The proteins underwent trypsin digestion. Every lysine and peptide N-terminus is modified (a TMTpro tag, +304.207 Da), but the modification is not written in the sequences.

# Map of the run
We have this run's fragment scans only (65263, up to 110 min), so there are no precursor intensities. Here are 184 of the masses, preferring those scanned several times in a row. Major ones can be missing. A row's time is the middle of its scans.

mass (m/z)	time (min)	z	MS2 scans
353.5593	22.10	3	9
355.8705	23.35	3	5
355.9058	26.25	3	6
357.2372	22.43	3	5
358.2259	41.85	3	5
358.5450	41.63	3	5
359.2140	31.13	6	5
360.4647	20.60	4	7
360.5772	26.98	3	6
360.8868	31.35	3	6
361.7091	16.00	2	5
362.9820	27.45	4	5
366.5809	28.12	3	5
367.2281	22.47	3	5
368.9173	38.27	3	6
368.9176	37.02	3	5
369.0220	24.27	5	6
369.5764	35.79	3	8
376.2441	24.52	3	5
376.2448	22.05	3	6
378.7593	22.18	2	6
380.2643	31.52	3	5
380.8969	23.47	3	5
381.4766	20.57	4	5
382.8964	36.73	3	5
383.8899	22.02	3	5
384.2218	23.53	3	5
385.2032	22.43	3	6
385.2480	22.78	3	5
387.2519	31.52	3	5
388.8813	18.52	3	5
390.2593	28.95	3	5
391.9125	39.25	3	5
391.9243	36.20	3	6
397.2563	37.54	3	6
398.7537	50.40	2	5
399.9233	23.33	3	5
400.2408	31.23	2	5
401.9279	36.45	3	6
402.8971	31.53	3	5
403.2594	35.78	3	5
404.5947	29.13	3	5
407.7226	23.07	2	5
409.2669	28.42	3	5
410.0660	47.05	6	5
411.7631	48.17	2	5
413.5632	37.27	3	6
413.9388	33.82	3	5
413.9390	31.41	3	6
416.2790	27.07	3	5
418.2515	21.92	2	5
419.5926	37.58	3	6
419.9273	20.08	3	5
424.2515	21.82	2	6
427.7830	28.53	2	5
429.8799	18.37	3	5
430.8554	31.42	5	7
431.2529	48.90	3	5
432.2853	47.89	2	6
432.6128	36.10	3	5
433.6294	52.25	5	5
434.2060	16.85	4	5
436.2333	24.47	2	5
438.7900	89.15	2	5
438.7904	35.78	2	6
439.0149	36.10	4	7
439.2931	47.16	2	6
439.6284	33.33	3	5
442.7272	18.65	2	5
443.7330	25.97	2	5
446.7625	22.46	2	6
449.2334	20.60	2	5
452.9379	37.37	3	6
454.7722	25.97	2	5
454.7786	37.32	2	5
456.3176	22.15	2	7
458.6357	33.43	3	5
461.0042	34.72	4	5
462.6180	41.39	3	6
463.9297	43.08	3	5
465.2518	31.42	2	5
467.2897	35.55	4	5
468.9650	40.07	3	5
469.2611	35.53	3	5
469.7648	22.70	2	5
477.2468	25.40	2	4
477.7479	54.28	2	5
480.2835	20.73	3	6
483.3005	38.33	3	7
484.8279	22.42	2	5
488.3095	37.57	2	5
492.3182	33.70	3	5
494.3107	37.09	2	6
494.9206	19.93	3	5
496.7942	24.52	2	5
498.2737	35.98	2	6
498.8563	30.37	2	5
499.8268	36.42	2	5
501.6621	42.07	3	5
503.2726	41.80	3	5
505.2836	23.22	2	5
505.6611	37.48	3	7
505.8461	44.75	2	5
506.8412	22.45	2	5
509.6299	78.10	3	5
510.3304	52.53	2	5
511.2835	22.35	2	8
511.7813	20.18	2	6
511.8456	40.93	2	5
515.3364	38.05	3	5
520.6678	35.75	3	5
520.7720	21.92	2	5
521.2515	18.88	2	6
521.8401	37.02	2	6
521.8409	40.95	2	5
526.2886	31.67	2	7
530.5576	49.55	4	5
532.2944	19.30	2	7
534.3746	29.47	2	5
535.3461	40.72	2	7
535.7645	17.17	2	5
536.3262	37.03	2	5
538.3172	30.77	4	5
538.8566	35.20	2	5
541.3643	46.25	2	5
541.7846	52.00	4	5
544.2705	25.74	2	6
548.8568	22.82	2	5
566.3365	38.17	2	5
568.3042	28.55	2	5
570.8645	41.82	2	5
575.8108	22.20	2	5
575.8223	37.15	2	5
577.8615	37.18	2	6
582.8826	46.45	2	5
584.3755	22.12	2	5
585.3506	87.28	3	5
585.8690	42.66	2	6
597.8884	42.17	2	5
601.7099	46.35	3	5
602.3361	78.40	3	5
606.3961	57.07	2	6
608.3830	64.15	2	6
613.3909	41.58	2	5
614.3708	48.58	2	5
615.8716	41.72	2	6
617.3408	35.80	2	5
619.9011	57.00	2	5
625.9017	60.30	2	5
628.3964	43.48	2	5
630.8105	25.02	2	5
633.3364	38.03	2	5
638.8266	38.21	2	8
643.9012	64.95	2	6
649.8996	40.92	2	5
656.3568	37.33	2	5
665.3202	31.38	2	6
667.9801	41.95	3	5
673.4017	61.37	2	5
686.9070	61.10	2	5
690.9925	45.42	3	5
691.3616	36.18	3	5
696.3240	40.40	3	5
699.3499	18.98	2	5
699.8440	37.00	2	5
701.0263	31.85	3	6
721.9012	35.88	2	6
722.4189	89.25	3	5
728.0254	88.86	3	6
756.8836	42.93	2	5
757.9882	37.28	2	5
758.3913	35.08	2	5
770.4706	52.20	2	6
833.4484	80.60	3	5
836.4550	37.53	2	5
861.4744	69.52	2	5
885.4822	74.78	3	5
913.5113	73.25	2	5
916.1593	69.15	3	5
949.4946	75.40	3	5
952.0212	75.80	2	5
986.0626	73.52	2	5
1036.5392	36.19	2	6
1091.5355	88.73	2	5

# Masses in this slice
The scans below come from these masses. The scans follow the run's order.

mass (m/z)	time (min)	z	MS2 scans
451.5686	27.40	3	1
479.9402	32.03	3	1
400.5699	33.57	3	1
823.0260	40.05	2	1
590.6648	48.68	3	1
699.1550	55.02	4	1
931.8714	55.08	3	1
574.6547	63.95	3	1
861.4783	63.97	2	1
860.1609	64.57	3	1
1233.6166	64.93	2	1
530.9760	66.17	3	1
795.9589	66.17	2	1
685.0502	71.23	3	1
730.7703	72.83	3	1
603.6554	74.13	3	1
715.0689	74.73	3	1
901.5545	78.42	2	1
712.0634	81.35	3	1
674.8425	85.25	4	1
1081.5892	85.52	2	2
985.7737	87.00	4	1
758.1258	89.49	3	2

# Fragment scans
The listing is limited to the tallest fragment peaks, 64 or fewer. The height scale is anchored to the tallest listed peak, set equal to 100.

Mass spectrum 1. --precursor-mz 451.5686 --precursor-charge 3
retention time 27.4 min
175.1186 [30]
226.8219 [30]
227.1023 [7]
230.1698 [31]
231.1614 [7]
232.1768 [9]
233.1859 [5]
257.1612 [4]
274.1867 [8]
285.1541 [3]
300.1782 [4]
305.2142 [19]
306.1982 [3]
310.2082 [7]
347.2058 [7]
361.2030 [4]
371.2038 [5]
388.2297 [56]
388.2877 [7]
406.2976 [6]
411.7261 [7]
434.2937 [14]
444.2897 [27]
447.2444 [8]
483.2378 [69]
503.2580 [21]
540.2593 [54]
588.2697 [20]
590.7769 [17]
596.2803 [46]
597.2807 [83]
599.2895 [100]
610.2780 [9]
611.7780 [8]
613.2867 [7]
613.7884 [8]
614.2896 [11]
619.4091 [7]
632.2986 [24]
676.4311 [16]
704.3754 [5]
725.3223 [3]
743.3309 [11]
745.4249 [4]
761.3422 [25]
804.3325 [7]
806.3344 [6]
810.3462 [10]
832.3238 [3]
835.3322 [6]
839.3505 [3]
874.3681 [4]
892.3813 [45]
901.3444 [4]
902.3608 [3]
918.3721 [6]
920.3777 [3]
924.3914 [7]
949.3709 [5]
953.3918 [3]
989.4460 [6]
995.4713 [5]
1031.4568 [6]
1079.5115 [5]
Suggested sequence: RMEEDNVR
How sure: almost certain
Annotated peaks:
175.1186: y1
274.1867: y2
388.2297: y3
503.2580: y4
632.2986: y5
761.3422: y6
892.3813: y7
231.1614: b1 2+
361.2030: b3 2+
483.2378: b5 2+
1079.5115: b6
540.2593: b6 2+
257.1612: y2-NH3
371.2038: y3-NH3
614.2896: y5-H2O
743.3309: y6-H2O
874.3681: y7-H2O
704.3754: b3-NH3
305.2142: intact tag

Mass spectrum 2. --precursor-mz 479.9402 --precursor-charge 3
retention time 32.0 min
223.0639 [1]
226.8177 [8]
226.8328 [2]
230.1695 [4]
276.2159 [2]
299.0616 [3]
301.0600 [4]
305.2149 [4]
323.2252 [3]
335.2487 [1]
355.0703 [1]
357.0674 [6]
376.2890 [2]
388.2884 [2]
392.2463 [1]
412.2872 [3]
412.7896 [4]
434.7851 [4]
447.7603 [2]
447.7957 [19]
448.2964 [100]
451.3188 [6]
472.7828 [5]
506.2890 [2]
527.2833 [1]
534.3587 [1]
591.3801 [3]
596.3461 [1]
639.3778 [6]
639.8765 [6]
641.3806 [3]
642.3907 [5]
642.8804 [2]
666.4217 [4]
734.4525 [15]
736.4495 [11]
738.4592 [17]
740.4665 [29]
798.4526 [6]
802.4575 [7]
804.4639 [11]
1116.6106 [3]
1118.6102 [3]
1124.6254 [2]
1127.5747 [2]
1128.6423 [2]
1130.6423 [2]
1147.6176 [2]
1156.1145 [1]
Suggested sequence: not identified

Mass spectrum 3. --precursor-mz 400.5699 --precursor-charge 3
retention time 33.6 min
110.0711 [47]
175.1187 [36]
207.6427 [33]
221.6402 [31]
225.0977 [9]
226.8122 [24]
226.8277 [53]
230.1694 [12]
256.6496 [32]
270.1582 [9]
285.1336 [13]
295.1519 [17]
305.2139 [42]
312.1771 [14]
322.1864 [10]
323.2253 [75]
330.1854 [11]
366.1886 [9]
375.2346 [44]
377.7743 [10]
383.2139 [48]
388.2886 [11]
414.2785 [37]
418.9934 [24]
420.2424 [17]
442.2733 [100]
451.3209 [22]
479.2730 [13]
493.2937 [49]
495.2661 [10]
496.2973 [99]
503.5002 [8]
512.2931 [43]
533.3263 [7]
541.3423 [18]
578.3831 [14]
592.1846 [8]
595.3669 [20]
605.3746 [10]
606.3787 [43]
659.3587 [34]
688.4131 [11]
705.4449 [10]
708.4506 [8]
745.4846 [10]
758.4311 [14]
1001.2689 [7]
Suggested sequence: HVFHSIR
How sure: almost certain
Annotated peaks:
175.1187: y1
375.2346: y3
512.2931: y4
256.6496: y4 2+
659.3587: y5
330.1854: y5 2+
758.4311: y6
442.2733: b1
221.6402: b1 2+
541.3423: b2
688.4131: b3
495.2661: y4-NH3
414.2785: a1
110.0711: imm H
305.2139: intact tag

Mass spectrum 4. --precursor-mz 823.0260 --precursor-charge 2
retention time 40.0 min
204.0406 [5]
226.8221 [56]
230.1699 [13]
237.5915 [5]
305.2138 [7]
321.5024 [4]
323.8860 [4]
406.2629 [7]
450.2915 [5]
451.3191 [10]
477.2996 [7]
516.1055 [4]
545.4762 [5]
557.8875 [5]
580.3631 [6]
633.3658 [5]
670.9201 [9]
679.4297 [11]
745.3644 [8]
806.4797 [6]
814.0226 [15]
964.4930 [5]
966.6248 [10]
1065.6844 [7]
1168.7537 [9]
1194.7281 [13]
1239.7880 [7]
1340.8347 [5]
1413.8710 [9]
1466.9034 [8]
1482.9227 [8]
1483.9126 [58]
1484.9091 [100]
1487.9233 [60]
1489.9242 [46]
Suggested sequence: TAGKVEK
How sure: almost certain
Annotated peaks:
451.3191: y1
580.3631: y2
679.4297: y3
1168.7537: y5
1239.7880: y6
406.2629: b1
477.2996: b2
966.6248: b4
1065.6844: b5
1194.7281: b6
814.0226: parent-H2O 2+
305.2138: intact tag

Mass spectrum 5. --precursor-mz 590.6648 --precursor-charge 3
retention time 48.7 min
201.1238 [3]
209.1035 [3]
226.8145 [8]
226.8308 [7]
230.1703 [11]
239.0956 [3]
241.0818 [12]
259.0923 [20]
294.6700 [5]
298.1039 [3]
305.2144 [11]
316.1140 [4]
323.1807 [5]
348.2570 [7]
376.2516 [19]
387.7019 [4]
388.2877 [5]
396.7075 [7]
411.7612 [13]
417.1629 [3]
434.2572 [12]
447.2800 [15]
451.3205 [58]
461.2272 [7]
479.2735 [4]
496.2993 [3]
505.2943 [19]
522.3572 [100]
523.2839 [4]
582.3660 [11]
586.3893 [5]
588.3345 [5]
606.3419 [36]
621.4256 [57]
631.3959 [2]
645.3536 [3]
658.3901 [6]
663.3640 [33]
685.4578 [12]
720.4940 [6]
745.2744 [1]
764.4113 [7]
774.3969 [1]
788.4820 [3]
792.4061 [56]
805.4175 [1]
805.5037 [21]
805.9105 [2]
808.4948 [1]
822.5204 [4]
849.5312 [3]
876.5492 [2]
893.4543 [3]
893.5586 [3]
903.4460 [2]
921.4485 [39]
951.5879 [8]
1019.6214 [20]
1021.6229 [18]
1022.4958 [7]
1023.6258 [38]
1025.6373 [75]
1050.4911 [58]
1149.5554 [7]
Suggested sequence: EATGEEEVVAK
How sure: almost certain
Annotated peaks:
451.3205: y1
522.3572: y2
621.4256: y3
720.4940: y4
849.5312: y5
434.2572: b1
505.2943: b2
606.3419: b3
663.3640: b4
792.4061: b5
921.4485: b6
1050.4911: b7
1149.5554: b8
588.3345: b3-H2O
645.3536: b4-H2O
774.3969: b5-H2O
903.4460: b6-H2O
764.4113: a5
893.4543: a6
1022.4958: a7
241.0818: internal EE-H2O
259.0923: internal EE
298.1039: internal GEE-H2O
316.1140: internal GEE
417.1629: internal TGEE
305.2144: intact tag

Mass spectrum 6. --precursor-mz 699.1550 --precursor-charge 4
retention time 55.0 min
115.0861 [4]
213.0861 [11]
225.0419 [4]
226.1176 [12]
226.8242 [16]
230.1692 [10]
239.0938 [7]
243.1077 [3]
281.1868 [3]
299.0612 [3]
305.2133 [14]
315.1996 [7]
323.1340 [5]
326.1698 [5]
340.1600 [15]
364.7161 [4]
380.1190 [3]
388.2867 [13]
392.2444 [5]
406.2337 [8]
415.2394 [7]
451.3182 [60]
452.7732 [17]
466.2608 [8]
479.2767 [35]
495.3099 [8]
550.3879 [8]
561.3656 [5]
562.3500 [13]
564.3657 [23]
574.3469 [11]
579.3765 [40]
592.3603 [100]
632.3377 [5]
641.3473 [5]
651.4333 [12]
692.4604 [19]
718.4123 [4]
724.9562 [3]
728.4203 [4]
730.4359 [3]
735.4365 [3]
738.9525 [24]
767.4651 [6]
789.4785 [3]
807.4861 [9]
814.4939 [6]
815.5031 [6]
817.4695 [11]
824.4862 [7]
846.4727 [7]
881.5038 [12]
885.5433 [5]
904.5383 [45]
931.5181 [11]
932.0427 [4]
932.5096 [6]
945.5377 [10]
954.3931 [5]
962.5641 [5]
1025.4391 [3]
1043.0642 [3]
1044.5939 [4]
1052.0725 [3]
Suggested sequence: SSIPQNIKGNNQPDIQK
How sure: almost certain
Annotated peaks:
451.3182: y1
579.3765: y2
692.4604: y3
807.4861: y4
904.5383: y5
452.7732: y5 2+
932.0427: y11 2+
392.2444: b1
479.2767: b2
592.3603: b3
817.4695: b5
931.5181: b6
1044.5939: b7
738.9525: b8 2+
767.4651: b9 2+
824.4862: b10 2+
881.5038: b11 2+
945.5377: b12 2+
561.3656: y2-H2O
562.3500: y2-NH3
789.4785: y4-H2O
574.3469: b3-H2O
730.4359: b8-NH3 2+
1043.0642: b14-NH3 2+
564.3657: a3
213.0861: internal PD
226.1176: internal PQ
243.1077: internal QN
326.1698: internal PDI
340.1600: internal PQN
718.4123: internal KGNN
885.5433: internal PQNIK
305.2133: intact tag

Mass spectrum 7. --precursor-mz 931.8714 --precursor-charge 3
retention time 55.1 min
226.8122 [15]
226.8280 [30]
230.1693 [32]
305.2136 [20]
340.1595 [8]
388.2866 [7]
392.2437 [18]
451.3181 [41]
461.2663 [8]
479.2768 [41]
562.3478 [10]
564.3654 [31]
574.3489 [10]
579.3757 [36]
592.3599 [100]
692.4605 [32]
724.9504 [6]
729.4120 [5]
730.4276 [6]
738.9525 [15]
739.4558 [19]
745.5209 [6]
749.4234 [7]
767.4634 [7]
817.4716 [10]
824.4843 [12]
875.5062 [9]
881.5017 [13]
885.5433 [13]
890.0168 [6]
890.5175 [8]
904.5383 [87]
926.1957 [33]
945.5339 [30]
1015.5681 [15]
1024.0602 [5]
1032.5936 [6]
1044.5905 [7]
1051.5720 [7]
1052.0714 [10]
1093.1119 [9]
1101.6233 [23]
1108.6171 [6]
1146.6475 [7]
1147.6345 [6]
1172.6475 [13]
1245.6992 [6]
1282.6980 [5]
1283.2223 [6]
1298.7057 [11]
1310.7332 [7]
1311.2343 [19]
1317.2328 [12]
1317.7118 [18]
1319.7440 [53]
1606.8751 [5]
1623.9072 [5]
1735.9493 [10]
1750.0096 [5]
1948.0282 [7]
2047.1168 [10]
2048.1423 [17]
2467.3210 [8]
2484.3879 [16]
The same neutral mass as scan 6, in a different charge state and at about the same time. Recurring here: scan 6's b9 2+, b10 2+, b11 2+, b12 2+, y1, y2, y3 and y5.
Suggested sequence: SSIPQNIKGNNQPDIQK
How sure: almost certain
Annotated peaks:
451.3181: y1
579.3757: y2
692.4605: y3
904.5383: y5
1032.5936: y6
1146.6475: y7
1317.7118: y9
1750.0096: y10
875.5062: y10 2+
1101.6233: y14 2+
392.2437: b1
479.2768: b2
592.3599: b3
817.4716: b5
1044.5905: b7
738.9525: b8 2+
767.4634: b9 2+
824.4843: b10 2+
881.5017: b11 2+
945.5339: b12 2+
1051.5720: b14 2+
562.3478: y2-NH3
1015.5681: y6-NH3
1093.1119: y14-NH3 2+
461.2663: b2-H2O
574.3489: b3-H2O
564.3654: a3
926.1957: parent-NH3 3+
340.1595: internal PQN
885.5433: internal PQNIK
305.2136: intact tag
739.4558: b8 2+ iso1
1052.0714: b14 2+ iso1

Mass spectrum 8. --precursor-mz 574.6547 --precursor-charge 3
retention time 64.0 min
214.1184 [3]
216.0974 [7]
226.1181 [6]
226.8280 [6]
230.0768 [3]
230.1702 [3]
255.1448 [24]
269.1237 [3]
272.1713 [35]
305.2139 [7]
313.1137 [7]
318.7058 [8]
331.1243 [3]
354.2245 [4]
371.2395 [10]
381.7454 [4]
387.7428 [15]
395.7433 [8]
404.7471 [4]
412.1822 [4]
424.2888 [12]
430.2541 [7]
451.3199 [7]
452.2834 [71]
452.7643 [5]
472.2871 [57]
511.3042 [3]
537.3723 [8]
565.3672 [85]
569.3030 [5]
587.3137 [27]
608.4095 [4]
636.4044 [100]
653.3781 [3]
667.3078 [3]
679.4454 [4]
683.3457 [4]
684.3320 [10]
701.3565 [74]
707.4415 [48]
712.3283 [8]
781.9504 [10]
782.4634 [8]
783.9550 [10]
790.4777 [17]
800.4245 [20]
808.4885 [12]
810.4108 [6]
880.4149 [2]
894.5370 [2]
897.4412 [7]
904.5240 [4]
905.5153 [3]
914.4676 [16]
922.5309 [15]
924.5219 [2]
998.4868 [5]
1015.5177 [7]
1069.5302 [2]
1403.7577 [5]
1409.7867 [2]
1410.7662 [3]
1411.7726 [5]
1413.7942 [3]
Suggested sequence: FIAATNVNDTVPR
How sure: almost certain
Annotated peaks:
272.1713: y2
371.2395: y3
472.2871: y4
587.3137: y5
701.3565: y6
800.4245: y7
914.4676: y8
1015.5177: y9
452.2834: b1
565.3672: b2
636.4044: b3
707.4415: b4
808.4885: b5
922.5309: b6
255.1448: y2-NH3
569.3030: y5-H2O
683.3457: y6-H2O
684.3320: y6-NH3
897.4412: y8-NH3
998.4868: y9-NH3
1069.5302: y10-NH3
790.4777: b5-H2O
904.5240: b6-H2O
424.2888: a1
537.3723: a2
608.4095: a3
679.4454: a4
894.5370: a6
214.1184: internal NV
216.0974: internal TN
230.0768: internal ND
313.1137: internal NDT-H2O
331.1243: internal NDT
305.2139: intact tag

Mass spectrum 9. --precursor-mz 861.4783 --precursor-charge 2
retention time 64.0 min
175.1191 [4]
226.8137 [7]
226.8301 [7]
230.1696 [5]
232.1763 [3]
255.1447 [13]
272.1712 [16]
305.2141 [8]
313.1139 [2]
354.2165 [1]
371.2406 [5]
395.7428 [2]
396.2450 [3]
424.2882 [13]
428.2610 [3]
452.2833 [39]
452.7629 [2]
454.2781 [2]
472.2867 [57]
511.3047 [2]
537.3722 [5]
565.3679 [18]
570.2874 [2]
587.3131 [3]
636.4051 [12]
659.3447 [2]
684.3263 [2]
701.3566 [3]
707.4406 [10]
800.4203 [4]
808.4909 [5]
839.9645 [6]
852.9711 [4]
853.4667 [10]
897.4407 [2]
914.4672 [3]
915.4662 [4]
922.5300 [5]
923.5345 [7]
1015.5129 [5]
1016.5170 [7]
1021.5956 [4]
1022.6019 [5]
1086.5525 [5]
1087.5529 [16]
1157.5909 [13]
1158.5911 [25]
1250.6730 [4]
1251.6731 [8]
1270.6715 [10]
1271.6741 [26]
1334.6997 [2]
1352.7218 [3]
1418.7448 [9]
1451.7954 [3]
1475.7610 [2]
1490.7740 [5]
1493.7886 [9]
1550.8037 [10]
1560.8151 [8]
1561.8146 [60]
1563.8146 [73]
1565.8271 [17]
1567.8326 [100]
Same neutral mass as scan 8, in a different charge state and at about the same time. The peaks in common include that scan's y2, y3, y4, y5, y6, y7, y8 and y9.
Suggested sequence: FIAATNVNDTVPR
How sure: almost certain
Annotated peaks:
175.1191: y1
272.1712: y2
371.2406: y3
472.2867: y4
587.3131: y5
701.3566: y6
800.4203: y7
914.4672: y8
1015.5129: y9
1086.5525: y10
1157.5909: y11
1270.6715: y12
452.2833: b1
565.3679: b2
636.4051: b3
707.4406: b4
808.4909: b5
922.5300: b6
1021.5956: b7
1250.6730: b9
255.1447: y2-NH3
354.2165: y3-NH3
454.2781: y4-H2O
570.2874: y5-NH3
684.3263: y6-NH3
897.4407: y8-NH3
1334.6997: b10-NH3
424.2882: a1
537.3722: a2
852.9711: parent-NH3 2+
305.2141: intact tag
1022.6019: b7 iso1

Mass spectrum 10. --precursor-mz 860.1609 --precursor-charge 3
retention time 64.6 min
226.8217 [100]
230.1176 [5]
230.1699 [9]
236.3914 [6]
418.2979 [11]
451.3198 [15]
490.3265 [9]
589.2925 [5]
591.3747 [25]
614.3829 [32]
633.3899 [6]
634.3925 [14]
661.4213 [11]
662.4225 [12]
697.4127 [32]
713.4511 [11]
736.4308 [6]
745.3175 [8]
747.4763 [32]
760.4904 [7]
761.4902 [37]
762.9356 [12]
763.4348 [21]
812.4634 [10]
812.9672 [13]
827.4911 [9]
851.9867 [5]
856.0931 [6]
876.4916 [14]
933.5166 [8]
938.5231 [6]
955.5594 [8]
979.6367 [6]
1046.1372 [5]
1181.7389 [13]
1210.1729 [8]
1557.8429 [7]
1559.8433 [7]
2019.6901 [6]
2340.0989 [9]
Suggested sequence: KIETTPDMVQNVYK
How sure: almost certain
Annotated peaks:
451.3198: y1
614.3829: y2
713.4511: y3
827.4911: y4
955.5594: y5
979.6367: b3
490.3265: b3 2+
1181.7389: b5
591.3747: b5 2+
697.4127: b7 2+
762.9356: b8 2+
812.4634: b9 2+
876.4916: b10 2+
933.5166: b11 2+
938.5231: y5-NH3
763.4348: b8 2+ iso1
812.9672: b9 2+ iso1

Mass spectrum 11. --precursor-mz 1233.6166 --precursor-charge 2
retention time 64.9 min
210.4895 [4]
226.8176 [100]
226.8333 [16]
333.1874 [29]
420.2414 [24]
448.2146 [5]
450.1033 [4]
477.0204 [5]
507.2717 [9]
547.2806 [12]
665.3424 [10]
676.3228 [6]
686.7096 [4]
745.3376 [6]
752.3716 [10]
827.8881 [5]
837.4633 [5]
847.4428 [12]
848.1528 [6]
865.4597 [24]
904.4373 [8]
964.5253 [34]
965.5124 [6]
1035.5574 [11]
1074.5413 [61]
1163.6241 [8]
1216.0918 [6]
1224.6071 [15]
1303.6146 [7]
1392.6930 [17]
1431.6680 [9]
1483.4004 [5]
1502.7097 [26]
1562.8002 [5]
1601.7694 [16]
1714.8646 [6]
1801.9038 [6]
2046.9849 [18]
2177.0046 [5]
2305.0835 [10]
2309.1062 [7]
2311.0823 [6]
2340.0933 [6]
Suggested sequence: DSGTSIVAQNDGIVEEVDASR
How sure: almost certain
Annotated peaks:
333.1874: y3
448.2146: y4
547.2806: y5
676.3228: y6
904.4373: y8
1074.5413: y10
1303.6146: y12
1431.6680: y13
1502.7097: y14
1601.7694: y15
1714.8646: y16
1801.9038: y17
2046.9849: y20
420.2414: b1
507.2717: b2
665.3424: b4
752.3716: b5
865.4597: b6
964.5253: b7
1035.5574: b8
1163.6241: b9
1392.6930: b11
1562.8002: b13
847.4428: b6-H2O
837.4633: a6
1224.6071: parent-H2O 2+

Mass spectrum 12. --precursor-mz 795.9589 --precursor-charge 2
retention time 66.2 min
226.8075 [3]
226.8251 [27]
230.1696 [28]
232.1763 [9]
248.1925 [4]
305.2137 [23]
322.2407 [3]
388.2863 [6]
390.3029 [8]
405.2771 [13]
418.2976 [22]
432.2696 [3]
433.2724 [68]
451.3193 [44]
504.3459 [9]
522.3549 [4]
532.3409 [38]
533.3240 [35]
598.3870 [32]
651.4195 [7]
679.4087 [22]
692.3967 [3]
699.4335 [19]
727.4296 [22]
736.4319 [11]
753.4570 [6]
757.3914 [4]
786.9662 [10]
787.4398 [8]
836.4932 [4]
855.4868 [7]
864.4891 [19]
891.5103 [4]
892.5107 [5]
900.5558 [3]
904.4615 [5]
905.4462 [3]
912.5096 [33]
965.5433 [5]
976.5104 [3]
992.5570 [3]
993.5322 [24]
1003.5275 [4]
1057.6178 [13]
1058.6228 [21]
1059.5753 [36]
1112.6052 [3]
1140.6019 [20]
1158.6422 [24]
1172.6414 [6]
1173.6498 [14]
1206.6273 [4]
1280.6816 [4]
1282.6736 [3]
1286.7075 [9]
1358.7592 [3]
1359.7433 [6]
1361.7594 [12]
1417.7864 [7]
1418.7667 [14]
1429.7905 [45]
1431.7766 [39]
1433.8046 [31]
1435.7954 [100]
Suggested sequence: QVFGQEFK
How sure: almost certain
Annotated peaks:
451.3193: y1
598.3870: y2
727.4296: y3
855.4868: y4
912.5096: y5
1059.5753: y6
1158.6422: y7
433.2724: b1
532.3409: b2
679.4087: b3
736.4319: b4
864.4891: b5
993.5322: b6
1140.6019: b7
976.5104: b6-NH3
405.2771: a1
504.3459: a2
651.4195: a3
836.4932: a5
1112.6052: a7
787.4398: parent-NH3 2+
305.2137: intact tag

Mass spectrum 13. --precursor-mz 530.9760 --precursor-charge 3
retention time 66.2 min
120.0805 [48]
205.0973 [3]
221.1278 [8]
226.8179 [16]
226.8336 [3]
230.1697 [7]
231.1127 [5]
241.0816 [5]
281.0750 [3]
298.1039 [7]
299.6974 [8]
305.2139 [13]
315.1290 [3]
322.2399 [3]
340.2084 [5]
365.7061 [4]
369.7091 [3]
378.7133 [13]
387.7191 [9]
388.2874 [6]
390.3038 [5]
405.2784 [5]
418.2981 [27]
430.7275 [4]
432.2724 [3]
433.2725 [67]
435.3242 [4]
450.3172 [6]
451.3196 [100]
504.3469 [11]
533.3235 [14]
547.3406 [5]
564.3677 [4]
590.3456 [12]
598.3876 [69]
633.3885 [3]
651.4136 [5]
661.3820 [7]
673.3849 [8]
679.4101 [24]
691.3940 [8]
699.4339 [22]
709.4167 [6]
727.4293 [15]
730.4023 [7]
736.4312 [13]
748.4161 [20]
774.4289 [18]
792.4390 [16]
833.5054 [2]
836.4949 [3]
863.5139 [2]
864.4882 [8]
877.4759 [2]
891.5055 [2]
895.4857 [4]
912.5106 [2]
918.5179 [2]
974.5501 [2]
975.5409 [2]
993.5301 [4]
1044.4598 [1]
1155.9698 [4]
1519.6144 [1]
Same neutral mass as scan 12, at another charge and at about the same time. Recurring here: scan 12's b3, b4, b5, b6, y1, y2, y3 and y5.
Suggested sequence: QVFGQEFK
How sure: almost certain
Annotated peaks:
451.3196: y1
598.3876: y2
299.6974: y2 2+
727.4293: y3
912.5106: y5
433.2725: b1
679.4101: b3
736.4312: b4
864.4882: b5
993.5301: b6
709.4167: y3-H2O
895.4857: y5-NH3
405.2784: a1
504.3469: a2
651.4136: a3
836.4949: a5
205.0973: internal FG
315.1290: internal GQE
120.0805: imm F
305.2139: intact tag

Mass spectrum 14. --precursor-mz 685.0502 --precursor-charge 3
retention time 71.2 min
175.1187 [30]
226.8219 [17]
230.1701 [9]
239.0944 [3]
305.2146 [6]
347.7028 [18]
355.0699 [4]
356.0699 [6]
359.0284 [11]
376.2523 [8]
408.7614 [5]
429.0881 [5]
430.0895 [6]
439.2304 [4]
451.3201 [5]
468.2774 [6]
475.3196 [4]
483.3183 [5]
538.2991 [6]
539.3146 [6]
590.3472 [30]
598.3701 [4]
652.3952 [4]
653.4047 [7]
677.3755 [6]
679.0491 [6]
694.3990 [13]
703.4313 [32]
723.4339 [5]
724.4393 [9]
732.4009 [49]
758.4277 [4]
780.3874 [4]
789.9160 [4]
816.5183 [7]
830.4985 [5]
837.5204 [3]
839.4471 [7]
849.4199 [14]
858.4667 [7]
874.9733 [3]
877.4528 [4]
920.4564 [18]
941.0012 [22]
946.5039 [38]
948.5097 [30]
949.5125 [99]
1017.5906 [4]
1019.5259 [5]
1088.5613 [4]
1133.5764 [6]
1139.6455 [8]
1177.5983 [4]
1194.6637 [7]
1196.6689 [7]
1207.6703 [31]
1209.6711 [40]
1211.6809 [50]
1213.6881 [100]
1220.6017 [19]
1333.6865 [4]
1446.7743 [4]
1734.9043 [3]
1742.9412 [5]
Suggested sequence: AVDLISNVAGDRVTYR
How sure: almost certain
Annotated peaks:
175.1187: y1
439.2304: y3
538.2991: y4
694.3990: y5
347.7028: y5 2+
732.4009: y13 2+
789.9160: y14 2+
839.4471: y15 2+
376.2523: b1
475.3196: b2
590.3472: b3
703.4313: b4
816.5183: b5
1017.5906: b7
758.4277: b12 2+
677.3755: y5-NH3
849.4199: y7-NH3
920.4564: y8-NH3
1019.5259: y9-NH3
1133.5764: y10-NH3
1220.6017: y11-NH3
1333.6865: y12-NH3
1446.7743: y13-NH3
679.0491: parent-H2O 3+
305.2146: intact tag

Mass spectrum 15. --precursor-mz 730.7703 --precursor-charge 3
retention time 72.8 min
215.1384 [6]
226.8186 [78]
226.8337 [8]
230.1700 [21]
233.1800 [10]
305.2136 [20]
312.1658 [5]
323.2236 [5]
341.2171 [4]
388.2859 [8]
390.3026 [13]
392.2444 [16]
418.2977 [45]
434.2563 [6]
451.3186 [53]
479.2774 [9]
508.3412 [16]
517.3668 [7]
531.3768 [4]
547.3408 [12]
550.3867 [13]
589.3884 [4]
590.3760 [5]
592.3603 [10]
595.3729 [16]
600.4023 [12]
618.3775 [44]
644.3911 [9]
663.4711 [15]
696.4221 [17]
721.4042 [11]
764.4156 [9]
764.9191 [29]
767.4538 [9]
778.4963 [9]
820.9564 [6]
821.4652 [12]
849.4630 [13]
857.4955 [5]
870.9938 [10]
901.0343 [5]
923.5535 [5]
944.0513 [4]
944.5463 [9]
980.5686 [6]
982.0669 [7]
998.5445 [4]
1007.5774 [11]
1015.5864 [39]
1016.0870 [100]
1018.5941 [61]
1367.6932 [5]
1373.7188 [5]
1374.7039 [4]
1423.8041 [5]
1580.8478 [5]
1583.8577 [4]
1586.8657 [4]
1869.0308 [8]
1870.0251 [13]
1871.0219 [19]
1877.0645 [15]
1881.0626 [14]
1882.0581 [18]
Suggested sequence: SSLEQMKDLVK
How sure: almost certain
Annotated peaks:
451.3186: y1
550.3867: y2
663.4711: y3
778.4963: y4
392.2444: b1
479.2774: b2
592.3603: b3
721.4042: b4
849.4630: b5
764.4156: b8 2+
820.9564: b9 2+
821.4652: a5
305.2136: intact tag

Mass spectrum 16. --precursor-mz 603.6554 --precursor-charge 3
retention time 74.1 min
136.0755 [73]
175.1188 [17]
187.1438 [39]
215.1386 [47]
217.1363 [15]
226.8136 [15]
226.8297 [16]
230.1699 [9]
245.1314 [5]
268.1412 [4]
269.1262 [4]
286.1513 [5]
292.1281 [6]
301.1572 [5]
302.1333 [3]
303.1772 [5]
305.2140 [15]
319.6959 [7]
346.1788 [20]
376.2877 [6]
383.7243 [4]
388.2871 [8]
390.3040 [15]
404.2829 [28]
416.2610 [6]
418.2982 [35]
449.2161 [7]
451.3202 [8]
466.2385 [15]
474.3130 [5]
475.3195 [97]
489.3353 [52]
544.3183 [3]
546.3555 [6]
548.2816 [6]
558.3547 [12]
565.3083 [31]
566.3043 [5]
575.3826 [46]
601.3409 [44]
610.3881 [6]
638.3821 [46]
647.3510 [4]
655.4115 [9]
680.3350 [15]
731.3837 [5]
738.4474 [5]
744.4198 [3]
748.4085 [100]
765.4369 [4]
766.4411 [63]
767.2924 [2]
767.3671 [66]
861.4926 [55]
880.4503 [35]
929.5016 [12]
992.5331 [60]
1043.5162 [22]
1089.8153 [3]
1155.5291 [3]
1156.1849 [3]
Suggested sequence: VAYQYLSDVYQR
How sure: almost certain
Annotated peaks:
175.1188: y1
303.1772: y2
466.2385: y3
565.3083: y4
680.3350: y5
767.3671: y6
880.4503: y7
1043.5162: y8
404.2829: b1
475.3195: b2
638.3821: b3
766.4411: b4
929.5016: b5
286.1513: y2-NH3
449.2161: y3-NH3
548.2816: y4-NH3
376.2877: a1
610.3881: a3
738.4474: a4
292.1281: internal YQ
302.1333: internal SDV
136.0755: imm Y
305.2140: intact tag

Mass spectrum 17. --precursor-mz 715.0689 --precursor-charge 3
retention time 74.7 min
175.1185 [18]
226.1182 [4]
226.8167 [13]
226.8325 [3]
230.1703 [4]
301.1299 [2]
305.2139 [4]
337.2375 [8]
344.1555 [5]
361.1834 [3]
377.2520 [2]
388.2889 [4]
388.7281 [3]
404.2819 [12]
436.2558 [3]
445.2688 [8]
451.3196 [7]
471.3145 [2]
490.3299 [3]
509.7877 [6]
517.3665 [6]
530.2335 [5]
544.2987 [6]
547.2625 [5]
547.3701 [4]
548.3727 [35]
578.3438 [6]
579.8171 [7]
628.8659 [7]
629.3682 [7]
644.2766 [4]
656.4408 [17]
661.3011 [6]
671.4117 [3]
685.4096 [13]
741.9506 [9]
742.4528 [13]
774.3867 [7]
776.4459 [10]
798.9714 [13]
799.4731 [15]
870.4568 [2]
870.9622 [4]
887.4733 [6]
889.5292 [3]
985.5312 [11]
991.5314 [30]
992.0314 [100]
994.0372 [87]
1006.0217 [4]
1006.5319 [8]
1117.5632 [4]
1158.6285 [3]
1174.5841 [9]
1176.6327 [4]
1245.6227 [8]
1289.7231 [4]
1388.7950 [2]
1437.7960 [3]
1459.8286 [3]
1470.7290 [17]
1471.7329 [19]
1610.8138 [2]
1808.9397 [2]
Suggested sequence: VLRPQAGETLLNWGER
How sure: almost certain
Annotated peaks:
175.1185: y1
361.1834: y3
547.2625: y4
661.3011: y5
774.3867: y6
887.4733: y7
1117.5632: y9
1174.5841: y10
1245.6227: y11
1470.7290: y13
870.4568: y15 2+
404.2819: b1
517.3665: b2
337.2375: b3 2+
578.3438: b8 2+
628.8659: b9 2+
685.4096: b10 2+
741.9506: b11 2+
798.9714: b12 2+
344.1555: y3-NH3
530.2335: y4-NH3
644.2766: y5-NH3
656.4408: b3-NH3
377.2520: b4-NH3 2+
305.2139: intact tag
629.3682: b9 2+ iso1
742.4528: b11 2+ iso1
799.4731: b12 2+ iso1
870.9622: y15 2+ iso1
1471.7329: y13 iso1
Further peaks fit a co-eluting peptide: LGTAEIESALVAHPK [z=3] - y1 451.3196, y2 548.3727, b5 776.4459, b6 889.5292, b10 1289.7231, b11 1388.7950, b12 1459.8286

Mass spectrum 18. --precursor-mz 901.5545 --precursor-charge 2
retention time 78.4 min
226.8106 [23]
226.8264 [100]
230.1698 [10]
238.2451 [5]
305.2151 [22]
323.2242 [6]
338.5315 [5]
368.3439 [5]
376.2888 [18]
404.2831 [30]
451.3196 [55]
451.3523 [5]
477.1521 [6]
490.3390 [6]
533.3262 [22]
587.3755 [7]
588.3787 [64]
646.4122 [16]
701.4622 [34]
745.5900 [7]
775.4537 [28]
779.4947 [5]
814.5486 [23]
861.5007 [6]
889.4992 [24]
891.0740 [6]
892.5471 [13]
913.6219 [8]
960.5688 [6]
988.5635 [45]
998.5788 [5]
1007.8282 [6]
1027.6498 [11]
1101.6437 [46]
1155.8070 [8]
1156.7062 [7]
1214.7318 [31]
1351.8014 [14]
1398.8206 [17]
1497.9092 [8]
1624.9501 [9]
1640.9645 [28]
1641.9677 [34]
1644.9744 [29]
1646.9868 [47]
Suggested sequence: VELENVLLHK
How sure: almost certain
Annotated peaks:
451.3196: y1
588.3787: y2
701.4622: y3
814.5486: y4
913.6219: y5
1027.6498: y6
1156.7062: y7
1398.8206: y9
404.2831: b1
533.3262: b2
646.4122: b3
775.4537: b4
889.4992: b5
988.5635: b6
1101.6437: b7
1214.7318: b8
1351.8014: b9
376.2888: a1
861.5007: a5
960.5688: a6
892.5471: parent-H2O 2+
305.2151: intact tag

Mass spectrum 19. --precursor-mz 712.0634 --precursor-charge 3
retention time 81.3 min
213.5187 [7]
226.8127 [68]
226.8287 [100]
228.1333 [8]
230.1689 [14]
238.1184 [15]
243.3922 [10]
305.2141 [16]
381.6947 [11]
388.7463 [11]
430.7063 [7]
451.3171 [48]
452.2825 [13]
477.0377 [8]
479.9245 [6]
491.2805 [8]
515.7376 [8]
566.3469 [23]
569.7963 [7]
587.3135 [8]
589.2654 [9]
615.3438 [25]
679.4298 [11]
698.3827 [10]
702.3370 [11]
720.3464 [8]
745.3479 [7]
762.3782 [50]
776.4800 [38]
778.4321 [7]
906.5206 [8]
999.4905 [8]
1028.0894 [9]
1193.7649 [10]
Suggested sequence: FYM(ox)PGTLVEPLDK
How sure: almost certain
Annotated peaks:
451.3171: y1
566.3469: y2
679.4298: y3
776.4800: y4
388.7463: y4 2+
452.2825: b1
615.3438: b2
762.3782: b3
698.3827: b3-CH4SO
999.4905: b6-H2O
305.2141: intact tag

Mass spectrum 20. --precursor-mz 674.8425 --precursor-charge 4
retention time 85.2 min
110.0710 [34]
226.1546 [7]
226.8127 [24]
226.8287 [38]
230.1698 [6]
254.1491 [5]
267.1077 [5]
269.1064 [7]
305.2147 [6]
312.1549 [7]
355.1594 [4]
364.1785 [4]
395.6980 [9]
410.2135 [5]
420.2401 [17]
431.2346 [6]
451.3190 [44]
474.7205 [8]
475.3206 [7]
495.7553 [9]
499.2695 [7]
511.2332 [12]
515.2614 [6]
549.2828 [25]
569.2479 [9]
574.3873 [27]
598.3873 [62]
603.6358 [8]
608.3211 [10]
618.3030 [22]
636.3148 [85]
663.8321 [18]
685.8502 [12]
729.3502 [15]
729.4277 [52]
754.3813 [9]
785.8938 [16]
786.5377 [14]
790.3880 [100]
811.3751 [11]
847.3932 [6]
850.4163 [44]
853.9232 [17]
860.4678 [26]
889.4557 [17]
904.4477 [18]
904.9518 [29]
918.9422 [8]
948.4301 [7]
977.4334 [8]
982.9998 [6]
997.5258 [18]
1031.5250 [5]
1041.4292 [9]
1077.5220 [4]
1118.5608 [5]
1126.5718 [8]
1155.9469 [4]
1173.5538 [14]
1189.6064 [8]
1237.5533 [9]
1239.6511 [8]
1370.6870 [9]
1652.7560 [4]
Suggested sequence: DESPGVTGAAHMLEHMMFK
How sure: almost certain
Annotated peaks:
451.3190: y1
598.3873: y2
729.4277: y3
860.4678: y4
997.5258: y5
499.2695: y5 2+
1126.5718: y6
1239.6511: y7
1370.6870: y8
685.8502: y8 2+
754.3813: y9 2+
853.9232: y12 2+
904.4477: y13 2+
420.2401: b1
549.2828: b2
636.3148: b3
790.3880: b5
889.4557: b6
1118.5608: b9
1189.6064: b10
663.8321: b11 2+
729.3502: b12 2+
785.8938: b13 2+
850.4163: b14 2+
918.9422: b15 2+
618.3030: b3-H2O
608.3211: a3
254.1491: internal PGV
267.1077: internal EH
269.1064: internal HM
511.2332: internal HMLE
110.0710: imm H
305.2147: intact tag
904.9518: y13 2+ iso1

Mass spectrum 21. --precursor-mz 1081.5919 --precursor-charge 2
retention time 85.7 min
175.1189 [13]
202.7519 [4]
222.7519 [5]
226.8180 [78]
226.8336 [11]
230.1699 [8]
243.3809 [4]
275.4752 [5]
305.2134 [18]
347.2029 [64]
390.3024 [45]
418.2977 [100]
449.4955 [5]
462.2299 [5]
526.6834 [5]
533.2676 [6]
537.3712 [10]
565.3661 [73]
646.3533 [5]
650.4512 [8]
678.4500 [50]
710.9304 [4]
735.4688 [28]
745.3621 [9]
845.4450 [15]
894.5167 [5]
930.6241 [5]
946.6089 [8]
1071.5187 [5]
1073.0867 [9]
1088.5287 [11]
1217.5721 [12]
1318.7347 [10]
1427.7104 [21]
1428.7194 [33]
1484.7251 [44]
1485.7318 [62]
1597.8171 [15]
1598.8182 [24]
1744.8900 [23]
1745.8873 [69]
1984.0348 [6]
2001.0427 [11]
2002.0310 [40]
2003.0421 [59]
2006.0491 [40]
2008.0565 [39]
Suggested sequence: IFLGPIENEAQLADATR
How sure: almost certain
Annotated peaks:
175.1189: y1
347.2029: y3
462.2299: y4
533.2676: y5
646.3533: y6
845.4450: y8
1088.5287: y10
1217.5721: y11
1427.7104: y13
1484.7251: y14
1597.8171: y15
1744.8900: y16
418.2977: b1
565.3661: b2
678.4500: b3
735.4688: b4
390.3024: a1
537.3712: a2
650.4512: a3
1073.0867: parent-NH3 2+
305.2134: intact tag
1428.7194: y13 iso1
1485.7318: y14 iso1
1598.8182: y15 iso1

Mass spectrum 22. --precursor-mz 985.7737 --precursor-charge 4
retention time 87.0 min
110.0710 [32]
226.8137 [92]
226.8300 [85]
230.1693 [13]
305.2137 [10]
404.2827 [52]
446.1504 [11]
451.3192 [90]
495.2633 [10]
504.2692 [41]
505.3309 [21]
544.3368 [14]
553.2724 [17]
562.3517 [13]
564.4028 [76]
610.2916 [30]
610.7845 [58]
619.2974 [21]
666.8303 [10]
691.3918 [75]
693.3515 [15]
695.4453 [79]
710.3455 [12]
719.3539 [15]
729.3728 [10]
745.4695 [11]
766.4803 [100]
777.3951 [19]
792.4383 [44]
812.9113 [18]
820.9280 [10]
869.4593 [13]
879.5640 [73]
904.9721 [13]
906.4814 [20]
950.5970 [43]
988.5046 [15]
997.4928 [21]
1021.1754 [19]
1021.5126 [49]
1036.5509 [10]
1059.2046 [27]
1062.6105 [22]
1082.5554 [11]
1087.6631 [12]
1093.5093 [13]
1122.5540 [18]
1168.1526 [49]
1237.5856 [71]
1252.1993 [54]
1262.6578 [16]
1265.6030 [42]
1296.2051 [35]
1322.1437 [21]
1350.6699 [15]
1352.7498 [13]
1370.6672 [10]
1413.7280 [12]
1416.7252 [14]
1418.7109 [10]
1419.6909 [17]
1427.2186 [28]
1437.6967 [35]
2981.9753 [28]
Suggested sequence: VTGETNTDDLSPAPDAWSRPDIPLHALAMLK
How sure: almost certain
Annotated peaks:
451.3192: y1
564.4028: y2
695.4453: y3
766.4803: y4
879.5640: y5
950.5970: y6
1087.6631: y7
544.3368: y7 2+
1168.1526: y18 2+
1252.1993: y20 2+
404.2827: b1
505.3309: b2
562.3517: b3
691.3918: b4
792.4383: b5
906.4814: b6
1122.5540: b8
1237.5856: b9
1350.6699: b10
1437.6967: b11
1265.6030: b21 2+
1322.1437: b22 2+
1370.6672: b23 2+
1427.2186: b24 2+
997.4928: b25 3+
1021.1754: b26 3+
1082.5554: b28 3+
1419.6909: b11-H2O
1418.7109: b24-NH3 2+
446.1504: internal NTDD
110.0710: imm H
305.2137: intact tag
1021.5126: b26 3+ iso1

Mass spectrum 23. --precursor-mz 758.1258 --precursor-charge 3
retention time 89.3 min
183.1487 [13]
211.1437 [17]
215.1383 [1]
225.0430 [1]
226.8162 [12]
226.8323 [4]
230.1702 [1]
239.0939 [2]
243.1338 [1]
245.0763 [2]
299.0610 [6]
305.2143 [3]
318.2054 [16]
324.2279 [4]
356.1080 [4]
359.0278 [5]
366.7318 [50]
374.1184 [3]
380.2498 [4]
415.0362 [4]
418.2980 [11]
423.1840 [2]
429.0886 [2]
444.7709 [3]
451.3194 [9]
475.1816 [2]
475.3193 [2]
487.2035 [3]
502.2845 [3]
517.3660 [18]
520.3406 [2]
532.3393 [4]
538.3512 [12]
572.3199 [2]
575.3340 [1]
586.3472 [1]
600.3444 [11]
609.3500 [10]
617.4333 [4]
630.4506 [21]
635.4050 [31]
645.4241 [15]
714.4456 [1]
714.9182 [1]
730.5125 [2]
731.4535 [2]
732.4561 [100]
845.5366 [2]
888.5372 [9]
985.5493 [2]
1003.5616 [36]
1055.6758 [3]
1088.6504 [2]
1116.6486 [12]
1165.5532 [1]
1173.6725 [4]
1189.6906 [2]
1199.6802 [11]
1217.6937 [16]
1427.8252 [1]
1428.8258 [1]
Suggested sequence: LVLEEDLTPLLPPSK
How sure: almost certain
Annotated peaks:
451.3194: y1
538.3512: y2
635.4050: y3
318.2054: y3 2+
732.4561: y4
366.7318: y4 2+
845.5366: y5
1055.6758: y7
418.2980: b1
517.3660: b2
630.4506: b3
888.5372: b5
1003.5616: b6
1116.6486: b7
1217.6937: b8
1427.8252: b10
520.3406: y2-H2O
714.4456: y4-H2O
985.5493: b6-H2O
1199.6802: b8-H2O
1088.6504: a7
1189.6906: a8
183.1487: internal PL-CO
211.1437: internal PL
215.1383: internal LT
243.1338: internal LE
245.0763: internal ED
324.2279: internal PLL
356.1080: internal EED-H2O
374.1184: internal EED
487.2035: internal LEED
305.2143: intact tag
1428.8258: b10 iso1

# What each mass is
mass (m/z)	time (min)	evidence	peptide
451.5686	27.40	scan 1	RMEEDNVR
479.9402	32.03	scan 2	unlabelled
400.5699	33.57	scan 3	HVFHSIR
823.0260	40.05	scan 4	TAGKVEK
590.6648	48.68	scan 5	EATGEEEVVAK
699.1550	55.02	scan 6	SSIPQNIKGNNQPDIQK
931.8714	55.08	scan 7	SSIPQNIKGNNQPDIQK
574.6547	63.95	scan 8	FIAATNVNDTVPR
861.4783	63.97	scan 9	FIAATNVNDTVPR
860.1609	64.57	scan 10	KIETTPDMVQNVYK
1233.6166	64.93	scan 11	DSGTSIVAQNDGIVEEVDASR
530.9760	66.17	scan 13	QVFGQEFK
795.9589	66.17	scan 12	QVFGQEFK
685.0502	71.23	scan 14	AVDLISNVAGDRVTYR
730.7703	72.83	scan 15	SSLEQMKDLVK
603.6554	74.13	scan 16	VAYQYLSDVYQR
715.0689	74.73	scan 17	VLRPQAGETLLNWGER
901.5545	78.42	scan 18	VELENVLLHK
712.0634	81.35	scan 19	FYM(ox)PGTLVEPLDK
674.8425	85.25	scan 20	DESPGVTGAAHMLEHMMFK
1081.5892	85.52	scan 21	IFLGPIENEAQLADATR
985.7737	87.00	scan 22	VTGETNTDDLSPAPDAWSRPDIPLHALAMLK
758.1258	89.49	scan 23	LVLEEDLTPLLPPSK